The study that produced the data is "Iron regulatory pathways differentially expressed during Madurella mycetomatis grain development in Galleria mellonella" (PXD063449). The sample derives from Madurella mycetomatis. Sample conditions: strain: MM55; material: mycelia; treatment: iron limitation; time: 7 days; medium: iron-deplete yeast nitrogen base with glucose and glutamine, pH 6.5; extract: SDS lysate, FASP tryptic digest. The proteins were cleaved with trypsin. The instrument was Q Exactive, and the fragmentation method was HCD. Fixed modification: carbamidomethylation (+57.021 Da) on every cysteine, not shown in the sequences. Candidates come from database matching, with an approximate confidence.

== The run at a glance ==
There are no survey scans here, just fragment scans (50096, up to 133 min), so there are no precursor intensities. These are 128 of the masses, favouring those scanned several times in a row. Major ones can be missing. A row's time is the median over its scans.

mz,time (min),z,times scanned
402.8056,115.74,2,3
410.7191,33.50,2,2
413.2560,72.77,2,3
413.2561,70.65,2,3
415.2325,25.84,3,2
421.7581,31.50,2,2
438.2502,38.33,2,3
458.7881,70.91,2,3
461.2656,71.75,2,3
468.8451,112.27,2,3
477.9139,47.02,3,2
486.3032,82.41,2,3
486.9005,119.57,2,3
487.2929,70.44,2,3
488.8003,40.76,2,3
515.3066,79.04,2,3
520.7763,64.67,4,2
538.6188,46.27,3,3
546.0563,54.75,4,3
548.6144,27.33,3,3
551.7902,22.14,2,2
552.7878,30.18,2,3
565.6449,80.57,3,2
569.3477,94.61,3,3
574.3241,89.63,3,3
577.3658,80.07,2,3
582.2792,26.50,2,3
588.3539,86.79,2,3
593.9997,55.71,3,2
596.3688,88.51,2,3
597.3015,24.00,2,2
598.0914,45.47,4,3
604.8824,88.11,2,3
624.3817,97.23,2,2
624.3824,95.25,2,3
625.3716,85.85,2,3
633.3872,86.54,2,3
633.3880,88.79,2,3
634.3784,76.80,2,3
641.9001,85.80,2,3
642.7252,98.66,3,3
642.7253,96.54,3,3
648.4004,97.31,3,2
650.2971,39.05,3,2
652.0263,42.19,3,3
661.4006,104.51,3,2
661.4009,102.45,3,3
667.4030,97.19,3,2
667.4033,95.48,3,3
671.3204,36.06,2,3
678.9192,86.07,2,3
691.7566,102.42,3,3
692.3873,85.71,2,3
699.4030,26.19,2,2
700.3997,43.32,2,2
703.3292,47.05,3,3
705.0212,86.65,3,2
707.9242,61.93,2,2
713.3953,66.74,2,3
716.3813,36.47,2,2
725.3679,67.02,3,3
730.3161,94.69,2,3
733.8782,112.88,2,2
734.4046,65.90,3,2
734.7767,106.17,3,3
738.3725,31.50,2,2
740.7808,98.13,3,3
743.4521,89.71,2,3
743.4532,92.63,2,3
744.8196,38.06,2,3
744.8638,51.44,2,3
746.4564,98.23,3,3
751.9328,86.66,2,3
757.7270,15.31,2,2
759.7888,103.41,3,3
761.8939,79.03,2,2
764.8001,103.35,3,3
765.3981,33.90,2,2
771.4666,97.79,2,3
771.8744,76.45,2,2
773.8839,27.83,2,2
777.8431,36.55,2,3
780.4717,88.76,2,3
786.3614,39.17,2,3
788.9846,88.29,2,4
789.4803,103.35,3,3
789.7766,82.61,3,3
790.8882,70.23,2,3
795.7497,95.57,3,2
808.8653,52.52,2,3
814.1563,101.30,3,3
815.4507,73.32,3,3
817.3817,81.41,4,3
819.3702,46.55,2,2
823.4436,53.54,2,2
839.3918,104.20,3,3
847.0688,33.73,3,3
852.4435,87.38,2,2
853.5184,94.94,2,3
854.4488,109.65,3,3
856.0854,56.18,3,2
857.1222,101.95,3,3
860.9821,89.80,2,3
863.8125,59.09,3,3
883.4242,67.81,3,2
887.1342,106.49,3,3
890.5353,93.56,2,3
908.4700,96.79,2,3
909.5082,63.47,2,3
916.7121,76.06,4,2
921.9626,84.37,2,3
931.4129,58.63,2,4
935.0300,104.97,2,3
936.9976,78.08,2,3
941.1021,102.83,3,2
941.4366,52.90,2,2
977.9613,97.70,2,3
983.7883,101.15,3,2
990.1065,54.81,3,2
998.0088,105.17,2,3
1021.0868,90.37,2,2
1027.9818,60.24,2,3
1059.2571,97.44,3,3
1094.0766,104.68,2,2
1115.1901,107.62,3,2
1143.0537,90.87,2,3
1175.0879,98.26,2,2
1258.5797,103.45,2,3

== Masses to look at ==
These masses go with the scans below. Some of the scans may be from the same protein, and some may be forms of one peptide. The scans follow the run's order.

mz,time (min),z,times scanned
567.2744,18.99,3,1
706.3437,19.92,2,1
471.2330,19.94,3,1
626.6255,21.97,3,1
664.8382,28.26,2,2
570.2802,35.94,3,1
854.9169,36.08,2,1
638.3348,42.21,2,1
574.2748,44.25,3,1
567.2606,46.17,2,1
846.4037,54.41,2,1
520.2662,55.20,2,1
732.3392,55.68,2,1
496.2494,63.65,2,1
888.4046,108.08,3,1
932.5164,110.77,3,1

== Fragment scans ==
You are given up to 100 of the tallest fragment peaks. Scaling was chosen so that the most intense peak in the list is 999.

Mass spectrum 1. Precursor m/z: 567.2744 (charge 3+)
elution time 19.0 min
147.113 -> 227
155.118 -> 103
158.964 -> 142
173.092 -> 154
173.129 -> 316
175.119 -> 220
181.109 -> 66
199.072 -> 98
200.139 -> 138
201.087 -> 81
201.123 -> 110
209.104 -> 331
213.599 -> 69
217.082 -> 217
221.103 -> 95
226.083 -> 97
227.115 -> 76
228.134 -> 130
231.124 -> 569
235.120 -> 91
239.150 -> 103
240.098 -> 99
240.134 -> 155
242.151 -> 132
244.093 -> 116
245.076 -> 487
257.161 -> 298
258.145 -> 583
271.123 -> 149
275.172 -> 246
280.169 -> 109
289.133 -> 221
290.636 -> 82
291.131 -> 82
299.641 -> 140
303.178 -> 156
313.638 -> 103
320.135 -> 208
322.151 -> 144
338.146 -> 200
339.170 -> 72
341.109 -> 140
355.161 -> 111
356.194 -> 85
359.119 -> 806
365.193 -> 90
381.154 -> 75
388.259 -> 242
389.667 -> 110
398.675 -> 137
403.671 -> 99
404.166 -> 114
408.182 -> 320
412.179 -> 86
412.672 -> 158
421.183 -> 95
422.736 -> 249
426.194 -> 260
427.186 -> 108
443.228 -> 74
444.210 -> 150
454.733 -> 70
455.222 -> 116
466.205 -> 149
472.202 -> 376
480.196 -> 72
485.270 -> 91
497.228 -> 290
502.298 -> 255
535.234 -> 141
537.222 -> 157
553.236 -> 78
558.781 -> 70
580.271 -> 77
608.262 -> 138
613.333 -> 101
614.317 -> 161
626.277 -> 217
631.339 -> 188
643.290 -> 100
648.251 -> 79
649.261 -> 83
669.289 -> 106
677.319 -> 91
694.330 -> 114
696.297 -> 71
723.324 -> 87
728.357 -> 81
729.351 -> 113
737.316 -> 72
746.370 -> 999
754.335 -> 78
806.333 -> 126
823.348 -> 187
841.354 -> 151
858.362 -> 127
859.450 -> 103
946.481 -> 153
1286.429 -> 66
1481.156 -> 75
Proposed peptide: CKHAEQSIDENLQK (confidence 99%)
What each peak is:
  147.113 y1
  213.599 b3++
  257.161 y2-H2O
  258.145 y2-NH3
  271.123 b2-H2O
  275.172 y2
  289.133 b2
  313.638 b5++
  320.135 HAE-H2O internal
  338.146 HAE internal
  341.109 DEN-H2O internal
  356.194 NLQ internal
  359.119 DEN internal
  388.259 y3
  408.182 b3-H2O
  412.179 b7-H2O++
  412.672 b7-NH3++
  421.183 b7++
  426.194 b3
  444.210 QSID internal
  466.205 HAEQ internal
  472.202 IDEN internal
  480.196 b4-NH3
  485.270 y4-NH3
  497.228 b4
  502.298 y4
  535.234 b9++
  608.262 b5-H2O
  613.333 y5-H2O
  614.317 y5-NH3
  626.277 b5
  631.339 y5
  728.357 y6-H2O
  729.351 y6-NH3
  746.370 y6
  754.335 b6
  823.348 b7-H2O
  841.354 b7
  859.450 y7
  946.481 y8

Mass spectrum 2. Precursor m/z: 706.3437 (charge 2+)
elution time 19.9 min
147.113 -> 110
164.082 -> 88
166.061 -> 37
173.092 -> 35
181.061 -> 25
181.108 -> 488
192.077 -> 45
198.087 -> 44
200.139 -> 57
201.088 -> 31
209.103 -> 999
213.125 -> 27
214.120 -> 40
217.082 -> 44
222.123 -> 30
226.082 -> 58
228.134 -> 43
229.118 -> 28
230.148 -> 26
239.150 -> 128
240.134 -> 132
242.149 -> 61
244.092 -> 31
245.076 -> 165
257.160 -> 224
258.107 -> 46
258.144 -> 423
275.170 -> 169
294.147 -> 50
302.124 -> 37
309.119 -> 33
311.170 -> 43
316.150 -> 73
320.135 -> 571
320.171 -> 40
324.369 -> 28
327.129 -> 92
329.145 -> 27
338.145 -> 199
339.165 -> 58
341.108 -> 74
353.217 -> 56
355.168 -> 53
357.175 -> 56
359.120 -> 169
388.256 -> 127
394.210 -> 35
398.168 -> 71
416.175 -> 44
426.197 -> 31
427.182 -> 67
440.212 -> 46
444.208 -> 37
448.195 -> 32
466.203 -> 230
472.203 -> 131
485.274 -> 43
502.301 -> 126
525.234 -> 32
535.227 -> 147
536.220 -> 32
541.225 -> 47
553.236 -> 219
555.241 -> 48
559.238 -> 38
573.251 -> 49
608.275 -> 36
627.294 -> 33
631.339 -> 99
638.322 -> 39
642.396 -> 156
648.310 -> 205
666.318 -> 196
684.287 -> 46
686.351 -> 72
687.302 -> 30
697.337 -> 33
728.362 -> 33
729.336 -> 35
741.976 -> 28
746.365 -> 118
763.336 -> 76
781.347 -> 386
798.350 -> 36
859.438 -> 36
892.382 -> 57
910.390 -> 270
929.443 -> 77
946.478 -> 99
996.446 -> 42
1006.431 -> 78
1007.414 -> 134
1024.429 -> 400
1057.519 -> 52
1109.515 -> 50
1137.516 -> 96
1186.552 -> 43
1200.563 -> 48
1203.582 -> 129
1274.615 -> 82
Relative to scan 1, this peptide measures about 288.13 Da lighter. Recurring here: that scan's y1, y2, y3, y4, y5, y6 and y8. Moved by the same mass: scan 1's b4 to 209.103 (b2 here), b5 to 338.145 (b3 here), b6 to 466.203 (b4 here), b7 to 553.236 (b5 here).
Proposed peptide: HAEQSIDENLQK (confidence 99%)
What each peak is:
  147.113 y1
  173.092 AE-CO internal
  181.108 a2
  200.139 NL-CO internal
  201.088 AE internal
  209.103 b2
  217.082 DE-CO internal
  226.082 EN-H2O internal
  228.134 NL internal
  229.118 ID internal
  242.149 LQ internal
  244.092 EN internal
  245.076 DE internal
  257.160 y2-H2O
  258.107 EQ internal
  258.144 y2-NH3
  275.170 y2
  316.150 SID internal
  320.135 b3-H2O
  329.145 AEQ internal
  338.145 b3
  339.165 ENL-H2O internal
  341.108 DEN-H2O internal
  357.175 ENL internal
  359.120 DEN internal
  388.256 y3
  416.175 AEQS internal
  444.208 QSID internal
  448.195 b4-H2O
  466.203 b4
  472.203 IDEN internal
  485.274 y4-NH3
  502.301 y4
  535.227 b5-H2O
  553.236 b5
  631.339 y5
  638.322 a6
  648.310 b6-H2O
  666.318 b6
  697.337 p-H2O++
  728.362 y6-H2O
  729.336 y6-NH3
  746.365 y6
  763.336 b7-H2O
  781.347 b7
  892.382 b8-H2O
  910.390 b8
  946.478 y8
  1006.431 b9-H2O
  1007.414 b9-NH3
  1024.429 b9
  1057.519 y9-NH3
  1109.515 a10
  1137.516 b10
  1186.552 y10-NH3
  1203.582 y10
  1274.615 y11

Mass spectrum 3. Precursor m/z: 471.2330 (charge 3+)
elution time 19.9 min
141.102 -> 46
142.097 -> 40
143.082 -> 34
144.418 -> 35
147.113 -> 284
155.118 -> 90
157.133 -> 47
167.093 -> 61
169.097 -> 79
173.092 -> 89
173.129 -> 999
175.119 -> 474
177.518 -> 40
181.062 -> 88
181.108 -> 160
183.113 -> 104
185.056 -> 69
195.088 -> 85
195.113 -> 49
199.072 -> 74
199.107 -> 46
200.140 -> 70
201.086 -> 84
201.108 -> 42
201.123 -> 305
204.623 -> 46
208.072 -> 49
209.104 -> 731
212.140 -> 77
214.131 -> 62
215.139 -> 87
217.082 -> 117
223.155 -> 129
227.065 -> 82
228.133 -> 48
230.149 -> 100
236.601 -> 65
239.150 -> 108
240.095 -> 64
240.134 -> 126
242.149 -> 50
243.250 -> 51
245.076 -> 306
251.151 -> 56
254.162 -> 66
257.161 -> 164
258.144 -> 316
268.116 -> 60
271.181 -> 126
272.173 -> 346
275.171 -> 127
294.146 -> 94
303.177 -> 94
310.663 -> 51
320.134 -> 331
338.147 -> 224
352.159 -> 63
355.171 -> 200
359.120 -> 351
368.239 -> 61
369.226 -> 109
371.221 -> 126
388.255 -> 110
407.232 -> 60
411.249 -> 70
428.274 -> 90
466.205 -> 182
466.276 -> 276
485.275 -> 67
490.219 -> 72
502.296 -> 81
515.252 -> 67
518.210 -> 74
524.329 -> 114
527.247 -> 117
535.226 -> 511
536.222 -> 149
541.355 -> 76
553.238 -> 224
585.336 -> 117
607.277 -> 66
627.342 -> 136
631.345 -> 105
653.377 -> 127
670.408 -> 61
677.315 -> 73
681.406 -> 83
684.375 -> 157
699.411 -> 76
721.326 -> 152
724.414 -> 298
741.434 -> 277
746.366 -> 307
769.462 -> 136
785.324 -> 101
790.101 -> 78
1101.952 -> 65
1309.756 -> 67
The same neutral mass as scan 2, at another charge and at about the same time. Recurring here: scan 2's b4, b5, y1, y2, y3, y4, y5 and y6.
Proposed peptide: HAEQSIDENLQK (confidence 99%)
What each peak is:
  147.113 y1
  181.108 a2
  209.104 b2
  257.161 y2-H2O
  258.144 y2-NH3
  268.116 b5-H2O++
  275.171 y2
  320.134 b3-H2O
  338.147 b3
  359.120 DEN internal
  388.255 y3
  466.205 b4
  485.275 y4-NH3
  502.296 y4
  535.226 b5-H2O
  553.238 b5
  631.345 y5
  746.366 y6

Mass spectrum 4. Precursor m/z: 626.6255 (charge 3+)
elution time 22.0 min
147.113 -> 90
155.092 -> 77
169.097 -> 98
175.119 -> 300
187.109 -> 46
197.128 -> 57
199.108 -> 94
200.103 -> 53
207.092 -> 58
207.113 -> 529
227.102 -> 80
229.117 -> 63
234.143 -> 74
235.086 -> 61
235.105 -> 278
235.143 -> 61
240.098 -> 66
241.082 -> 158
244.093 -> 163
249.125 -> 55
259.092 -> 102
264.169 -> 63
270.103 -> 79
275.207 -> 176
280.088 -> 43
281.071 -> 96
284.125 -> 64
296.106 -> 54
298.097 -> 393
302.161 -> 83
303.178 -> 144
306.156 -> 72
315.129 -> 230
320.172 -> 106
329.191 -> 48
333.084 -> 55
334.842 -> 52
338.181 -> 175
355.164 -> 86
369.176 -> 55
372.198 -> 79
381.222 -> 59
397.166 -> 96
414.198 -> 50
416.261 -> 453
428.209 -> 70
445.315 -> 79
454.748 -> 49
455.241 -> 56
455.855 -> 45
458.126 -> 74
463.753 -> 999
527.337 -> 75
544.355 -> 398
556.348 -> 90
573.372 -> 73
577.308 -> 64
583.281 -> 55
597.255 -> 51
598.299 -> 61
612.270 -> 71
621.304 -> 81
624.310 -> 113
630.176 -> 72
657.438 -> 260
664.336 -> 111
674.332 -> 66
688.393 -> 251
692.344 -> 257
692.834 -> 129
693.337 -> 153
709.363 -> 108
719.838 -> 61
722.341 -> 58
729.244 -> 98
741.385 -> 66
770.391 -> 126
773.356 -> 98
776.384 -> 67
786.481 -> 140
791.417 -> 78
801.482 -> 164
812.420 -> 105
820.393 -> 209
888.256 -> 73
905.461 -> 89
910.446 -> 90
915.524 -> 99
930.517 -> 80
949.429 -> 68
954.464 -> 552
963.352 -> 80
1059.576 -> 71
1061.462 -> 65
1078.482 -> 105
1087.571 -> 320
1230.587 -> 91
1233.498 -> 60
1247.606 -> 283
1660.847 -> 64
Proposed peptide: AYVCHCGDEEIKLQR (confidence 99%)
What each peak is:
  175.119 y1
  207.113 a2
  235.105 b2
  264.169 y4-NH3++
  303.178 y2
  333.084 CGD internal
  397.166 VCH internal
  416.261 y3
  458.126 CHC internal
  544.355 y4
  624.310 y10++
  657.438 y5
  692.834 y11++
  693.337 y11++ iso1
  786.481 y6
  915.524 y7
  963.352 b8
  1087.571 y9
  1230.587 y10-NH3
  1247.606 y10
Probable co-eluting peptide: LSHPEGAQEEIDQAVKK, 3+, precursor 626.99. Ions: y1 147.113, y2 275.207, b3 338.181, y4 445.315, y5 573.372, y6 688.393, y7 801.482, b8 820.393, b9 949.429, b10 1078.482

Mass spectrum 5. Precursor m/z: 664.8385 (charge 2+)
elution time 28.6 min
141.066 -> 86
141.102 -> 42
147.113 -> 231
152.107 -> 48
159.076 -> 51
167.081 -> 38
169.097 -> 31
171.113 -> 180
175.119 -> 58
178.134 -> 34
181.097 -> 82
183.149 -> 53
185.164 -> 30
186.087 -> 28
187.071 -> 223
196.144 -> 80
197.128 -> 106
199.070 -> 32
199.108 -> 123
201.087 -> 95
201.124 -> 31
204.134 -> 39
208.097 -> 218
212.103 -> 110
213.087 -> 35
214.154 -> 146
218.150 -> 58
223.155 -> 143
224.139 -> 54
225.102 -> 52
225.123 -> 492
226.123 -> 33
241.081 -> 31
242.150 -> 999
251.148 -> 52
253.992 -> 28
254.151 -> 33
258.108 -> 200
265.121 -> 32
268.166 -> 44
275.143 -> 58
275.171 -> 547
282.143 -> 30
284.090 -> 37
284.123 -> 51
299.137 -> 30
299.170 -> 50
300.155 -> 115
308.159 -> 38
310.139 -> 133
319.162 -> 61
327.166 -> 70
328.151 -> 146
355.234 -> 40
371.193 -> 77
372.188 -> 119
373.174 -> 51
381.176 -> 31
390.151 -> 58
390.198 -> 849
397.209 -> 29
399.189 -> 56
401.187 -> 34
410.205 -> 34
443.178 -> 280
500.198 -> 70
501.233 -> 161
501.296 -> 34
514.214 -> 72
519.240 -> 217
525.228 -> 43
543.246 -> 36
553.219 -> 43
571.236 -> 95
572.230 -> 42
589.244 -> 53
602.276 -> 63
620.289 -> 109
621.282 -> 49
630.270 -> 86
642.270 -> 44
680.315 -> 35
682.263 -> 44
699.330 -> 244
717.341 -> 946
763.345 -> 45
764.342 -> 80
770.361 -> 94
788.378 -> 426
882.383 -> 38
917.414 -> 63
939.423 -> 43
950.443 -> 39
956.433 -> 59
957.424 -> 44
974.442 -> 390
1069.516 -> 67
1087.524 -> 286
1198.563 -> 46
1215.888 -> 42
Proposed peptide: LQLGEAPTEN(+0.98)GAK (confidence 99%)
What each peak is:
  141.102 AP-CO internal
  147.113 y1
  159.076 GE-CO internal
  169.097 AP internal
  171.113 LG internal
  181.097 PT-H2O internal
  187.071 GE internal
  199.108 PT internal
  201.087 EA internal
  201.124 y2-NH3
  214.154 a2
  218.150 y2
  224.139 b2-H2O
  225.123 b2-NH3
  242.150 b2
  258.108 GEA internal
  275.171 y3
  282.143 LGE-H2O internal
  299.170 QLG internal
  300.155 LGE internal
  310.139 PTE-H2O internal
  328.151 PTE internal
  355.234 b3
  371.193 LGEA internal
  372.188 y4-H2O
  373.174 y4-NH3
  390.198 y4
  399.189 EAPT internal
  443.178 PTEN(+0.98) internal
  500.198 PTEN(+0.98)G internal
  501.233 y5-H2O
  519.240 y5
  571.236 PTEN(+0.98)GA internal
  602.276 y6-H2O
  620.289 y6
  699.330 y7-H2O
  717.341 y7
  770.361 y8-H2O
  788.378 y8
  917.414 y9
  956.433 y10-H2O
  957.424 y10-NH3
  974.442 y10
  1069.516 y11-H2O
  1087.524 y11
  1198.563 y12-NH3

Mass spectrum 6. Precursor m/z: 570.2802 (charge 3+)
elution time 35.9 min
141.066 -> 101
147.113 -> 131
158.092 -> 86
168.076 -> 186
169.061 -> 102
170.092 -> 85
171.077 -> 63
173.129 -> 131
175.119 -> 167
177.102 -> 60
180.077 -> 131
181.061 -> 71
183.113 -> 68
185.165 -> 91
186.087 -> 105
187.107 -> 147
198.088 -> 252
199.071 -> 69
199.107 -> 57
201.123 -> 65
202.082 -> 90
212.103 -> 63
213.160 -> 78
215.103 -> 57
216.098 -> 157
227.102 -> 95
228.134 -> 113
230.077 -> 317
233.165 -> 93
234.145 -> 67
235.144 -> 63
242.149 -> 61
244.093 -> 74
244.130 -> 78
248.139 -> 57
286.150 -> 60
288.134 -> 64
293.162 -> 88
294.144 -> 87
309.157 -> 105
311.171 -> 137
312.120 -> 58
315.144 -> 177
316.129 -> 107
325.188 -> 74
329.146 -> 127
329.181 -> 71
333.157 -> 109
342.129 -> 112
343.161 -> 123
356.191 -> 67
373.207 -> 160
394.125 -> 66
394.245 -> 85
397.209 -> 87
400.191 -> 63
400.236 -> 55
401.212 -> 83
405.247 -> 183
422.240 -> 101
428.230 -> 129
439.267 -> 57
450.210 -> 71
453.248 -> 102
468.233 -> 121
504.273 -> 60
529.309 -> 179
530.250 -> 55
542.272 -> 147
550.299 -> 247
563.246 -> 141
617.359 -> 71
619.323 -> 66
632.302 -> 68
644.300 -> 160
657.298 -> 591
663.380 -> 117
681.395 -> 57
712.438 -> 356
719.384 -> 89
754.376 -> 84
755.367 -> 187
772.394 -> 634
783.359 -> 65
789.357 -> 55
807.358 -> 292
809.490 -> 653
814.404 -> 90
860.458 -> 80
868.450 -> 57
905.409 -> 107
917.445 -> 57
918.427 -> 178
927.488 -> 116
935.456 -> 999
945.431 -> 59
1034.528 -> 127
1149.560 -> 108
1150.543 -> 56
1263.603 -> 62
Proposed peptide: QGFLNDVYNERPEK (confidence 99%)
What each peak is:
  147.113 y1
  158.092 a2
  168.076 b2-H2O
  169.061 b2-NH3
  186.087 b2
  187.107 y3++
  315.144 b3-H2O
  316.129 b3-NH3
  329.146 NDV internal
  333.157 b3
  343.161 LND internal
  373.207 y3
  400.191 NER internal
  428.230 b4-H2O
  468.233 y7++
  529.309 y4
  542.272 b5-H2O
  632.302 y10++
  657.298 b6-H2O
  754.376 y6-H2O
  755.367 y6-NH3
  772.394 y6
  917.445 y7-H2O
  918.427 y7-NH3
  935.456 y7
  1034.528 y8
  1149.560 y9
  1263.603 y10

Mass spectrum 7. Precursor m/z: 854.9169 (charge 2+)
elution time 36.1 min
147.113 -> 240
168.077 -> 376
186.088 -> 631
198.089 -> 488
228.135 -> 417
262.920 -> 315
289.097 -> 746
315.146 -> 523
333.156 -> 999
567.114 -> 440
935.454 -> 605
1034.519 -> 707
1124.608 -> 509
The same neutral mass as scan 6, at another charge and at about the same time. Recurring here: scan 6's b2, b3, y1, y7 and y8.
Proposed peptide: QGFLNDVYNERPEK (confidence 90%)
What each peak is:
  147.113 y1
  168.077 b2-H2O
  186.088 b2
  228.135 LN internal
  315.146 b3-H2O
  333.156 b3
  935.454 y7
  1034.519 y8

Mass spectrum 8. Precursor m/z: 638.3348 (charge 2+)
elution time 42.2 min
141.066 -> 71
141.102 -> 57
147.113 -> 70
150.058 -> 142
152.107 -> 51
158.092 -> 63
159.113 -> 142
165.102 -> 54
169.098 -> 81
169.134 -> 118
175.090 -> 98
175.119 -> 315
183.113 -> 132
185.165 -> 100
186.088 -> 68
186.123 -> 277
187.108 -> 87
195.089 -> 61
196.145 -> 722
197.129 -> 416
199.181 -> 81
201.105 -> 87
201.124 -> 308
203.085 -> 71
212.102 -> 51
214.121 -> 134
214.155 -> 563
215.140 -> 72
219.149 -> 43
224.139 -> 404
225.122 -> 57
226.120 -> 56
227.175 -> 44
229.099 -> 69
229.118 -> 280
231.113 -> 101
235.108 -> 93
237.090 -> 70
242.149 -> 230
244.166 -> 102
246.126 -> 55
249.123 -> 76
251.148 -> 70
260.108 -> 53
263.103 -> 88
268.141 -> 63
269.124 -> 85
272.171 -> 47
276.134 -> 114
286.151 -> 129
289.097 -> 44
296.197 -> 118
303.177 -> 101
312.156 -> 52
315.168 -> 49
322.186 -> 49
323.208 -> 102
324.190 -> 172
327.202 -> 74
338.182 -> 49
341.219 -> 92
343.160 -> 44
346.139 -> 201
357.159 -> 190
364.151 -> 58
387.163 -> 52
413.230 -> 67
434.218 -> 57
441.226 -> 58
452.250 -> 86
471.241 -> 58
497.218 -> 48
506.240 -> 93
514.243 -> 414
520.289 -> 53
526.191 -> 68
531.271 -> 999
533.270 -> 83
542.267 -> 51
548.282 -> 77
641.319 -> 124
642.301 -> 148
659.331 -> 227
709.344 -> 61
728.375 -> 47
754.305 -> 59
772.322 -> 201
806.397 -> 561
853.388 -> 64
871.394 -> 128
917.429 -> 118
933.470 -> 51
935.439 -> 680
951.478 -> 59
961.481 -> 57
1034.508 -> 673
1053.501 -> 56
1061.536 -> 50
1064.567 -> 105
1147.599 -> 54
Proposed peptide: QLVEFQPMQR (confidence 90%)
What each peak is:
  158.092 y1-NH3
  175.119 y1
  201.105 PM-CO internal
  201.124 VE-CO internal
  214.155 a2
  224.139 b2-H2O
  225.122 b2-NH3
  226.120 QP internal
  229.099 PM internal
  229.118 VE internal
  242.149 b2
  260.108 MQ internal
  276.134 FQ internal
  286.151 y2-NH3
  303.177 y2
  323.208 b3-H2O
  324.190 b3-NH3
  341.219 b3
  357.159 QPM internal
  434.218 y3
  452.250 b4-H2O
  514.243 y4-NH3
  531.271 y4
  642.301 y5-NH3
  659.331 y5
  806.397 y6
  917.429 y7-H2O
  935.439 y7
  1034.508 y8
  1147.599 y9

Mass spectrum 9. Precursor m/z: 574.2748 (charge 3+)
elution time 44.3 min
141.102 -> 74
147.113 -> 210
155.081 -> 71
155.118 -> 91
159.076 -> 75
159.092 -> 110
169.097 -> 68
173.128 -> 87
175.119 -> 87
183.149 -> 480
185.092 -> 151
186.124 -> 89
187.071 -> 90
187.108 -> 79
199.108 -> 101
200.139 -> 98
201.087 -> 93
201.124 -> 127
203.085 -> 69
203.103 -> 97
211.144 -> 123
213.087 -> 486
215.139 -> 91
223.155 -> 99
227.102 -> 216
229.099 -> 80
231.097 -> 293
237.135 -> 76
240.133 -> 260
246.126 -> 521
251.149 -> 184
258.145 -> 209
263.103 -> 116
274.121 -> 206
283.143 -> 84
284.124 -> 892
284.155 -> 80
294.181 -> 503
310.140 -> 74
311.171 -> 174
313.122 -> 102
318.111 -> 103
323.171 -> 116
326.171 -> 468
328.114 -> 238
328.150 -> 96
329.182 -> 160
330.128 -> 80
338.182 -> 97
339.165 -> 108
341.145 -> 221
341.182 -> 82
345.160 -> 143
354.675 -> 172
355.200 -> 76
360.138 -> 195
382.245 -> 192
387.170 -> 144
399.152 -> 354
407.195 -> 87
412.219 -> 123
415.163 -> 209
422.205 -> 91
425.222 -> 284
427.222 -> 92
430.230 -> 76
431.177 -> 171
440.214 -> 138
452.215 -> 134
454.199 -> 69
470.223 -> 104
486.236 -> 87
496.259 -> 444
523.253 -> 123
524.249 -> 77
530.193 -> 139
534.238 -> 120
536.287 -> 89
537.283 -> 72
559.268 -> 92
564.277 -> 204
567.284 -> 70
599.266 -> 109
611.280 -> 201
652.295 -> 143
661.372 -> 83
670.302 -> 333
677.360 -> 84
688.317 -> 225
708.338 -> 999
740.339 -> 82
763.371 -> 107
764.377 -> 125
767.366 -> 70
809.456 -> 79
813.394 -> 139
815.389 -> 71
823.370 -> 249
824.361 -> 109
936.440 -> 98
Proposed peptide: EKTEEAPIDPDAMFK (confidence 99%)
What each peak is:
  147.113 y1
  240.133 b2-H2O
  258.145 b2
  284.124 PDA internal
  294.181 y2
  318.111 DAM internal
  326.171 PID internal
  328.114 DPD internal
  330.128 EEA internal
  341.182 b3-H2O
  354.675 y6++
  360.138 TEE internal
  399.152 DPDA internal
  415.163 PDAM internal
  425.222 y3
  431.177 TEEA internal
  470.223 b4-H2O
  496.259 y4
  599.266 b5-H2O
  611.280 y5
  670.302 b6-H2O
  688.317 b6
  708.338 y6
  767.366 b7-H2O
  823.370 y7
  936.440 y8

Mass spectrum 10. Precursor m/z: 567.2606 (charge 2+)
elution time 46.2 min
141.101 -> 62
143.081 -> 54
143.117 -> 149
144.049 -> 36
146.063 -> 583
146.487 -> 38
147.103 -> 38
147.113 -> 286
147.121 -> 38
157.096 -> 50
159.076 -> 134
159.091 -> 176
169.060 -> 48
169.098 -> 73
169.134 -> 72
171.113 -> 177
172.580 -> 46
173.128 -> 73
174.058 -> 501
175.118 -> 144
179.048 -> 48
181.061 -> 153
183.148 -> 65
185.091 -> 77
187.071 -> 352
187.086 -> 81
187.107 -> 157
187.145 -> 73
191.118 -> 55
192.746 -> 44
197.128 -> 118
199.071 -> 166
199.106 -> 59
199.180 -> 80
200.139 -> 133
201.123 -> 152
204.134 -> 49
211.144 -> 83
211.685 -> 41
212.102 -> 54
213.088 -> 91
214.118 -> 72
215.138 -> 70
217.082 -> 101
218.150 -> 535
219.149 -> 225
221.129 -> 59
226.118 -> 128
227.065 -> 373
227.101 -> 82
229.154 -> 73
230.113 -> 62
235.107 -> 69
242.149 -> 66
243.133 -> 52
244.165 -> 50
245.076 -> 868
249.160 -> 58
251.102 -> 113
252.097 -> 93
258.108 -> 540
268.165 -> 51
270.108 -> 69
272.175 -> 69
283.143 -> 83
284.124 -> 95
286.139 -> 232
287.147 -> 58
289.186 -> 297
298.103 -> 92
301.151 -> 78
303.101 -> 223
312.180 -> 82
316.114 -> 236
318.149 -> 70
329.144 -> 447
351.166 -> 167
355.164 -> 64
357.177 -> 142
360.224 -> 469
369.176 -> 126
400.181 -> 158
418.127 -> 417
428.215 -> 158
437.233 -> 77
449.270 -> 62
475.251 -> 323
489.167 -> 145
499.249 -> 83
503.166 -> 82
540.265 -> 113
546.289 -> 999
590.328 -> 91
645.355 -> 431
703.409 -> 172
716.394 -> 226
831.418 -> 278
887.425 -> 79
Proposed peptide: (+42.01)-MEDAVADAAAK (confidence 99%)
What each peak is:
  146.063 a1
  147.113 y1
  174.058 b1
  200.139 y2-H2O
  201.123 y2-NH3
  214.118 AAA internal
  218.150 y2
  242.149 AVA internal
  258.108 ADA internal
  286.139 DAV internal
  289.186 y3
  298.103 EDA-H2O internal
  303.101 b2
  316.114 EDA internal
  329.144 ADAA internal
  357.177 DAVA internal
  360.224 y4
  418.127 b3
  475.251 y5
  489.167 b4
  546.289 y6
  645.355 y7
  716.394 y8
  831.418 y9

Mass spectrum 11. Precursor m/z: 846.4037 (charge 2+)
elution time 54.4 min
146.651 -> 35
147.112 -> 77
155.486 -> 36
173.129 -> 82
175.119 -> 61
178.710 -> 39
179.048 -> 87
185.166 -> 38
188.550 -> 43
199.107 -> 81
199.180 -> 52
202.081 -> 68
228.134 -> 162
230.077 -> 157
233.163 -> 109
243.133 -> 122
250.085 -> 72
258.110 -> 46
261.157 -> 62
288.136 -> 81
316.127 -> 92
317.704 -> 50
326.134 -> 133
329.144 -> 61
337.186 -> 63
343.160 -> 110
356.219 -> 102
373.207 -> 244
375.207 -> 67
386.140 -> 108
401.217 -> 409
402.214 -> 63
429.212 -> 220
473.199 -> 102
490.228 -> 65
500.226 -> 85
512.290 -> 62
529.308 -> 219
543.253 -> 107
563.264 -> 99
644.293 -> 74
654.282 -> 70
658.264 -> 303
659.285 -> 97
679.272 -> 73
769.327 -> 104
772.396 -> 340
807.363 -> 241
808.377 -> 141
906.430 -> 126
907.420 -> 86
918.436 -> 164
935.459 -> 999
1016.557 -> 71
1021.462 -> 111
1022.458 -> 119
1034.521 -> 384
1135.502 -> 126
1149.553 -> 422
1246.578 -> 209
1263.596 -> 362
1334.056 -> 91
Against scan 6, the neutral mass is about 17.03 Da lighter. Recurring here: scan 6's y1, y3, y4, y6, y7, y8, y9 and y10. Moved by the same mass: scan 6's b3 to 316.127.
Proposed peptide: (-17.03)-QGFLNDVYNERPEK (confidence 99%)
What each peak is:
  147.112 y1
  202.081 ND-CO internal
  228.134 LN internal
  230.077 ND internal
  233.163 FL-CO internal
  261.157 FL internal
  288.136 a3
  316.127 b3
  329.144 NDV internal
  343.160 LND internal
  373.207 y3
  401.217 a4
  429.212 b4
  490.228 FLND internal
  529.308 y4
  543.253 b5
  772.396 y6
  918.436 y7-NH3
  935.459 y7
  1034.521 y8
  1149.553 y9
  1246.578 y10-NH3
  1263.596 y10

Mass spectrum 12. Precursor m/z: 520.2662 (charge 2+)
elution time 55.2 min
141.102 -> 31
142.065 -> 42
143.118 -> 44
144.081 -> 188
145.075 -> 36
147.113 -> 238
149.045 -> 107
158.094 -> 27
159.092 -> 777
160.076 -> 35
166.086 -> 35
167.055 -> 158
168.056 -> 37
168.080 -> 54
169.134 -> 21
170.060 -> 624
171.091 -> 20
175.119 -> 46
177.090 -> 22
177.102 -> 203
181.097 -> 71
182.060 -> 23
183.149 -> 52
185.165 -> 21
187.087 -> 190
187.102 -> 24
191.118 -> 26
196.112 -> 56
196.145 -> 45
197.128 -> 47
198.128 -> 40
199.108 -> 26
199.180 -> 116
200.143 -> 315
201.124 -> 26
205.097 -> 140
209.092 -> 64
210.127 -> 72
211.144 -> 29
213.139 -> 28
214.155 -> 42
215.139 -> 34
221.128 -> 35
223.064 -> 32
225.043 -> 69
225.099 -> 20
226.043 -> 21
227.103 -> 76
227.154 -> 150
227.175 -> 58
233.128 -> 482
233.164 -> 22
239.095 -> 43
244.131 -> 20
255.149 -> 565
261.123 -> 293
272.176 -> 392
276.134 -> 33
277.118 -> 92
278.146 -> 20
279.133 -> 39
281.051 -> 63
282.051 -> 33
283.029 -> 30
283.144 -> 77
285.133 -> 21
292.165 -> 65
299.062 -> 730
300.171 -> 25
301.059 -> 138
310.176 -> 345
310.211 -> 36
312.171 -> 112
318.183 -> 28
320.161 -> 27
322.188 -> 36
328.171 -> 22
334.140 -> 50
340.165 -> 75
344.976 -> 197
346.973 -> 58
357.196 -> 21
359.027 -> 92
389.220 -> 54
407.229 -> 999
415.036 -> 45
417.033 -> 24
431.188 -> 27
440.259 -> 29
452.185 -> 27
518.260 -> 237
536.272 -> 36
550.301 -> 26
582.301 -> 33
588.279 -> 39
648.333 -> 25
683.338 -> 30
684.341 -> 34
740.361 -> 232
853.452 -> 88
Proposed peptide: WLGFEPYK (confidence 99%)
What each peak is:
  147.113 y1
  159.092 immonium W
  272.176 a2
  292.165 y2-H2O
  300.171 b2
  310.176 y2
  318.183 LGF internal
  334.140 GFE internal
  357.196 b3
  389.220 y3-H2O
  407.229 y3
  518.260 y4-H2O
  536.272 y4
  683.338 y5
  740.361 y6
  853.452 y7

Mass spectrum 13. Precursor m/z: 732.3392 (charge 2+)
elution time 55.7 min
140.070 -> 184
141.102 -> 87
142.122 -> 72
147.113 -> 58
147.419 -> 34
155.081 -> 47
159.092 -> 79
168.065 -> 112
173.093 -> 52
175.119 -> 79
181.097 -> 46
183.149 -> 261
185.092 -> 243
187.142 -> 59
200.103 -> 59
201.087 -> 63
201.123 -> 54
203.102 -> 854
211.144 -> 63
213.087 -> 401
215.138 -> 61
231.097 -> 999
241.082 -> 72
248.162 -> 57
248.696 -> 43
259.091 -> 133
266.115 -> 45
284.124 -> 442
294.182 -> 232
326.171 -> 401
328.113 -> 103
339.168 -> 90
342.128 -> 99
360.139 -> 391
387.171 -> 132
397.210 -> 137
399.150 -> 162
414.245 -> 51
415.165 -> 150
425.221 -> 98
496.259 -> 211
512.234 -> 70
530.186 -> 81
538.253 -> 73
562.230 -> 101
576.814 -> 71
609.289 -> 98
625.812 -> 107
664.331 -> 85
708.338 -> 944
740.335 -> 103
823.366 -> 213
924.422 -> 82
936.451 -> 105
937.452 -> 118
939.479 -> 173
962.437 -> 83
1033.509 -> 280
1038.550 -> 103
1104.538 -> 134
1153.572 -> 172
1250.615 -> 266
Compared with scan 9, this peptide measures about 257.14 Da lighter. Recurring here: scan 9's y1, y2, y3, y4, y6, y7 and y8.
Proposed peptide: TEEAPIDPDAMFK (confidence 99%)
What each peak is:
  147.113 y1
  173.093 EA-CO internal
  183.149 PI-CO internal
  201.087 EA internal
  203.102 a2
  211.144 PI internal
  213.087 b2-H2O
  231.097 b2
  241.082 EE-H2O internal
  259.091 EE internal
  284.124 PDA internal
  294.182 y2
  326.171 PID internal
  328.113 DPD internal
  342.128 b3-H2O
  360.139 b3
  397.210 APID internal
  399.150 DPDA internal
  415.165 PDAM internal
  425.221 y3
  496.259 y4
  538.253 PIDPD internal
  562.230 PDAMF internal
  609.289 PIDPDA internal
  708.338 y6
  823.366 y7
  936.451 y8
  937.452 y8 iso1
  1033.509 y9
  1104.538 y10

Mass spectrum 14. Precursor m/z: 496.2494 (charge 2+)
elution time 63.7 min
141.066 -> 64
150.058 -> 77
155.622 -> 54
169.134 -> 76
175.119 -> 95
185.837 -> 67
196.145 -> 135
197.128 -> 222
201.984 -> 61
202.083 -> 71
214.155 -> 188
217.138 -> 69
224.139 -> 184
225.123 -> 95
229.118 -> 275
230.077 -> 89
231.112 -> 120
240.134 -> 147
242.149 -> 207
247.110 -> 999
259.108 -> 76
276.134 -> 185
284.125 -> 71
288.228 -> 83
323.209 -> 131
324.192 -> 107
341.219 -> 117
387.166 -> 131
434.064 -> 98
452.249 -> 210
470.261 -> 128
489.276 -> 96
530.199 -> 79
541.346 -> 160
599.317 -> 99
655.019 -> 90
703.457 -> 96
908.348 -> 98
Proposed peptide: QLVEFQPM (confidence 99%)
What each peak is:
  150.058 y1
  214.155 a2
  224.139 b2-H2O
  225.123 b2-NH3
  229.118 VE internal
  242.149 b2
  247.110 y2
  276.134 FQ internal
  323.209 b3-H2O
  324.192 b3-NH3
  341.219 b3
  452.249 b4-H2O
  470.261 b4
  599.317 b5-H2O

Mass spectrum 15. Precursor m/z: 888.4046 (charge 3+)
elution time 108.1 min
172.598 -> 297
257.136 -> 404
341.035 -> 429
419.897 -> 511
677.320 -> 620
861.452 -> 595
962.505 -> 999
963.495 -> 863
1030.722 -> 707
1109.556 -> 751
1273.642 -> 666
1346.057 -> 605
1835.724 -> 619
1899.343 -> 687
Proposed peptide: FDDTNPEAEEEIYFTAIEEMIR picked at isotope +1 (confidence 60%)
What each peak is:
  677.320 y5
  861.452 y7
  962.505 y8
  1109.556 y9

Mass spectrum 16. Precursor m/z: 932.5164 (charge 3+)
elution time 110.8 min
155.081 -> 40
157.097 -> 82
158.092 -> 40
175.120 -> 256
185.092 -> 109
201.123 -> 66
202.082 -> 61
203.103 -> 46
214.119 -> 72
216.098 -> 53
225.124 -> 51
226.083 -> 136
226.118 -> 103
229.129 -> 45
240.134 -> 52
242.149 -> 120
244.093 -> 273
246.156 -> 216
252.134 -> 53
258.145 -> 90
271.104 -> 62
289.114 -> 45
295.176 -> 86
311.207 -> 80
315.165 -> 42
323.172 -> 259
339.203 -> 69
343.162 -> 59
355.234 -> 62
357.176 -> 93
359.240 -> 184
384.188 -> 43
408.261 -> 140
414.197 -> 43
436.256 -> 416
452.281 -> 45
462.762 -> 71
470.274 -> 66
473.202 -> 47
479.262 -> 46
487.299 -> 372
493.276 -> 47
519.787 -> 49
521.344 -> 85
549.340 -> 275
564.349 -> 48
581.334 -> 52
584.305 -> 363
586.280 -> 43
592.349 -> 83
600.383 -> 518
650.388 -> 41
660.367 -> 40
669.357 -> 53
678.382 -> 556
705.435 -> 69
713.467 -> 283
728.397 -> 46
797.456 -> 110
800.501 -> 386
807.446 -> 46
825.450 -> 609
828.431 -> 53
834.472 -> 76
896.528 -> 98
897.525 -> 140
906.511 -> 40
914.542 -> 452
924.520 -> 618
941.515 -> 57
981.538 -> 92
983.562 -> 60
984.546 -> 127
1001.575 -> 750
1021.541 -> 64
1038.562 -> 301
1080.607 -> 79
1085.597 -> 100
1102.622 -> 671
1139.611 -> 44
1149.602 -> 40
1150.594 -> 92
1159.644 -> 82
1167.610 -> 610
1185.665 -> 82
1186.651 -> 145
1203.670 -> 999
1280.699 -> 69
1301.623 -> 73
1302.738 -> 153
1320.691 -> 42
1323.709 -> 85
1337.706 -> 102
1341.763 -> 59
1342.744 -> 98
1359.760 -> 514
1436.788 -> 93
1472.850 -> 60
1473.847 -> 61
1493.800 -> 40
Proposed peptide: GVPPGAILEFVNELGVTTSNSIIQIAR (confidence 99%)
What each peak is:
  155.081 PG internal
  157.097 b2
  158.092 y1-NH3
  175.120 y1
  185.092 TT-H2O internal
  201.123 VT internal
  202.082 SN internal
  203.103 TT internal
  214.119 VN internal
  216.098 NE-CO internal
  226.083 NE-H2O internal
  226.118 PGA internal
  229.129 y2-NH3
  240.134 GVT-H2O internal
  242.149 IQ internal
  244.093 NE internal
  246.156 y2
  252.134 PPG internal
  258.145 GVT internal
  271.104 SNS-H2O internal
  289.114 SNS internal
  315.165 NSI internal
  323.172 PPGA internal
  339.203 PGAI internal
  343.162 VNE internal
  355.234 IIQ internal
  357.176 NEL internal
  359.240 y3
  414.197 NELG internal
  436.256 PPGAI internal
  470.274 y4-NH3
  479.262 b6
  487.299 y4
  549.340 PPGAIL internal
  564.349 a7
  581.334 PGAILE internal
  592.349 b7
  600.383 y5
  705.435 b8
  713.467 y6
  800.501 y7
  834.472 b9
  896.528 y8-H2O
  914.542 y8
  981.538 b10
  983.562 y9-H2O
  984.546 y9-NH3
  1001.575 y9
  1080.607 b11
  1085.597 y10-NH3
  1102.622 y10
  1185.665 y11-H2O
  1186.651 y11-NH3
  1203.670 y11
  1302.738 y12
  1342.744 y13-NH3
  1359.760 y13
  1436.788 b14
  1472.850 y14
  1473.847 y14 iso1
  1493.800 b15

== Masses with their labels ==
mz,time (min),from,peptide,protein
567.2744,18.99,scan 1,CKHAEQSIDENLQK,glutamine--tRNA ligase (A0A175VT20)
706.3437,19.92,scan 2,HAEQSIDENLQK,glutamine--tRNA ligase (A0A175VT20)
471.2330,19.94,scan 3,HAEQSIDENLQK,glutamine--tRNA ligase (A0A175VT20)
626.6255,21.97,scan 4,AYVCHCGDEEIKLQR,glutamine--tRNA ligase (A0A175VT20)
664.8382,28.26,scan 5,LQLGEAPTEN(+0.98)GAK,glutamine--tRNA ligase (A0A175VT20)
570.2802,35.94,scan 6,QGFLNDVYNERPEK,glutamine--tRNA ligase (A0A175VT20)
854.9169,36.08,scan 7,QGFLNDVYNERPEK,glutamine--tRNA ligase (A0A175VT20)
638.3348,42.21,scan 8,QLVEFQPMQR,glutamine--tRNA ligase (A0A175VT20)
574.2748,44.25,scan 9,EKTEEAPIDPDAMFK,glutamine--tRNA ligase (A0A175VT20)
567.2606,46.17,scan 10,(+42.01)-MEDAVADAAAK,glutamine--tRNA ligase (A0A175VT20)
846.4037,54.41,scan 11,(-17.03)-QGFLNDVYNERPEK,glutamine--tRNA ligase (A0A175VT20)
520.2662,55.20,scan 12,WLGFEPYK,glutamine--tRNA ligase (A0A175VT20)
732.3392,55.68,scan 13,TEEAPIDPDAMFK,glutamine--tRNA ligase (A0A175VT20)
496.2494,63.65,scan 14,QLVEFQPM,glutamine--tRNA ligase (A0A175VT20)
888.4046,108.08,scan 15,FDDTNPEAEEEIYFTAIEEMIR picked at isotope +1 (uncertain),"glutamine--tRNA ligase (A0A175VT20), if the peptide is right"
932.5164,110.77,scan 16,GVPPGAILEFVNELGVTTSNSIIQIAR,glutamine--tRNA ligase (A0A175VT20)

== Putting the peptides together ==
- Scans 1, 2, 3, 4, 5, 6, 7, 8, 9, 10, 11, 12, 13, 14 and 16: 12 peptides of glutamine--tRNA ligase (MMYC01_209949, A0A175VT20). These scans cover residues 1-24, 54-82, 144-151, 175-189, 201-214, 304-313 and 357-383 of its 625 residues. Scan 15 may belong here too.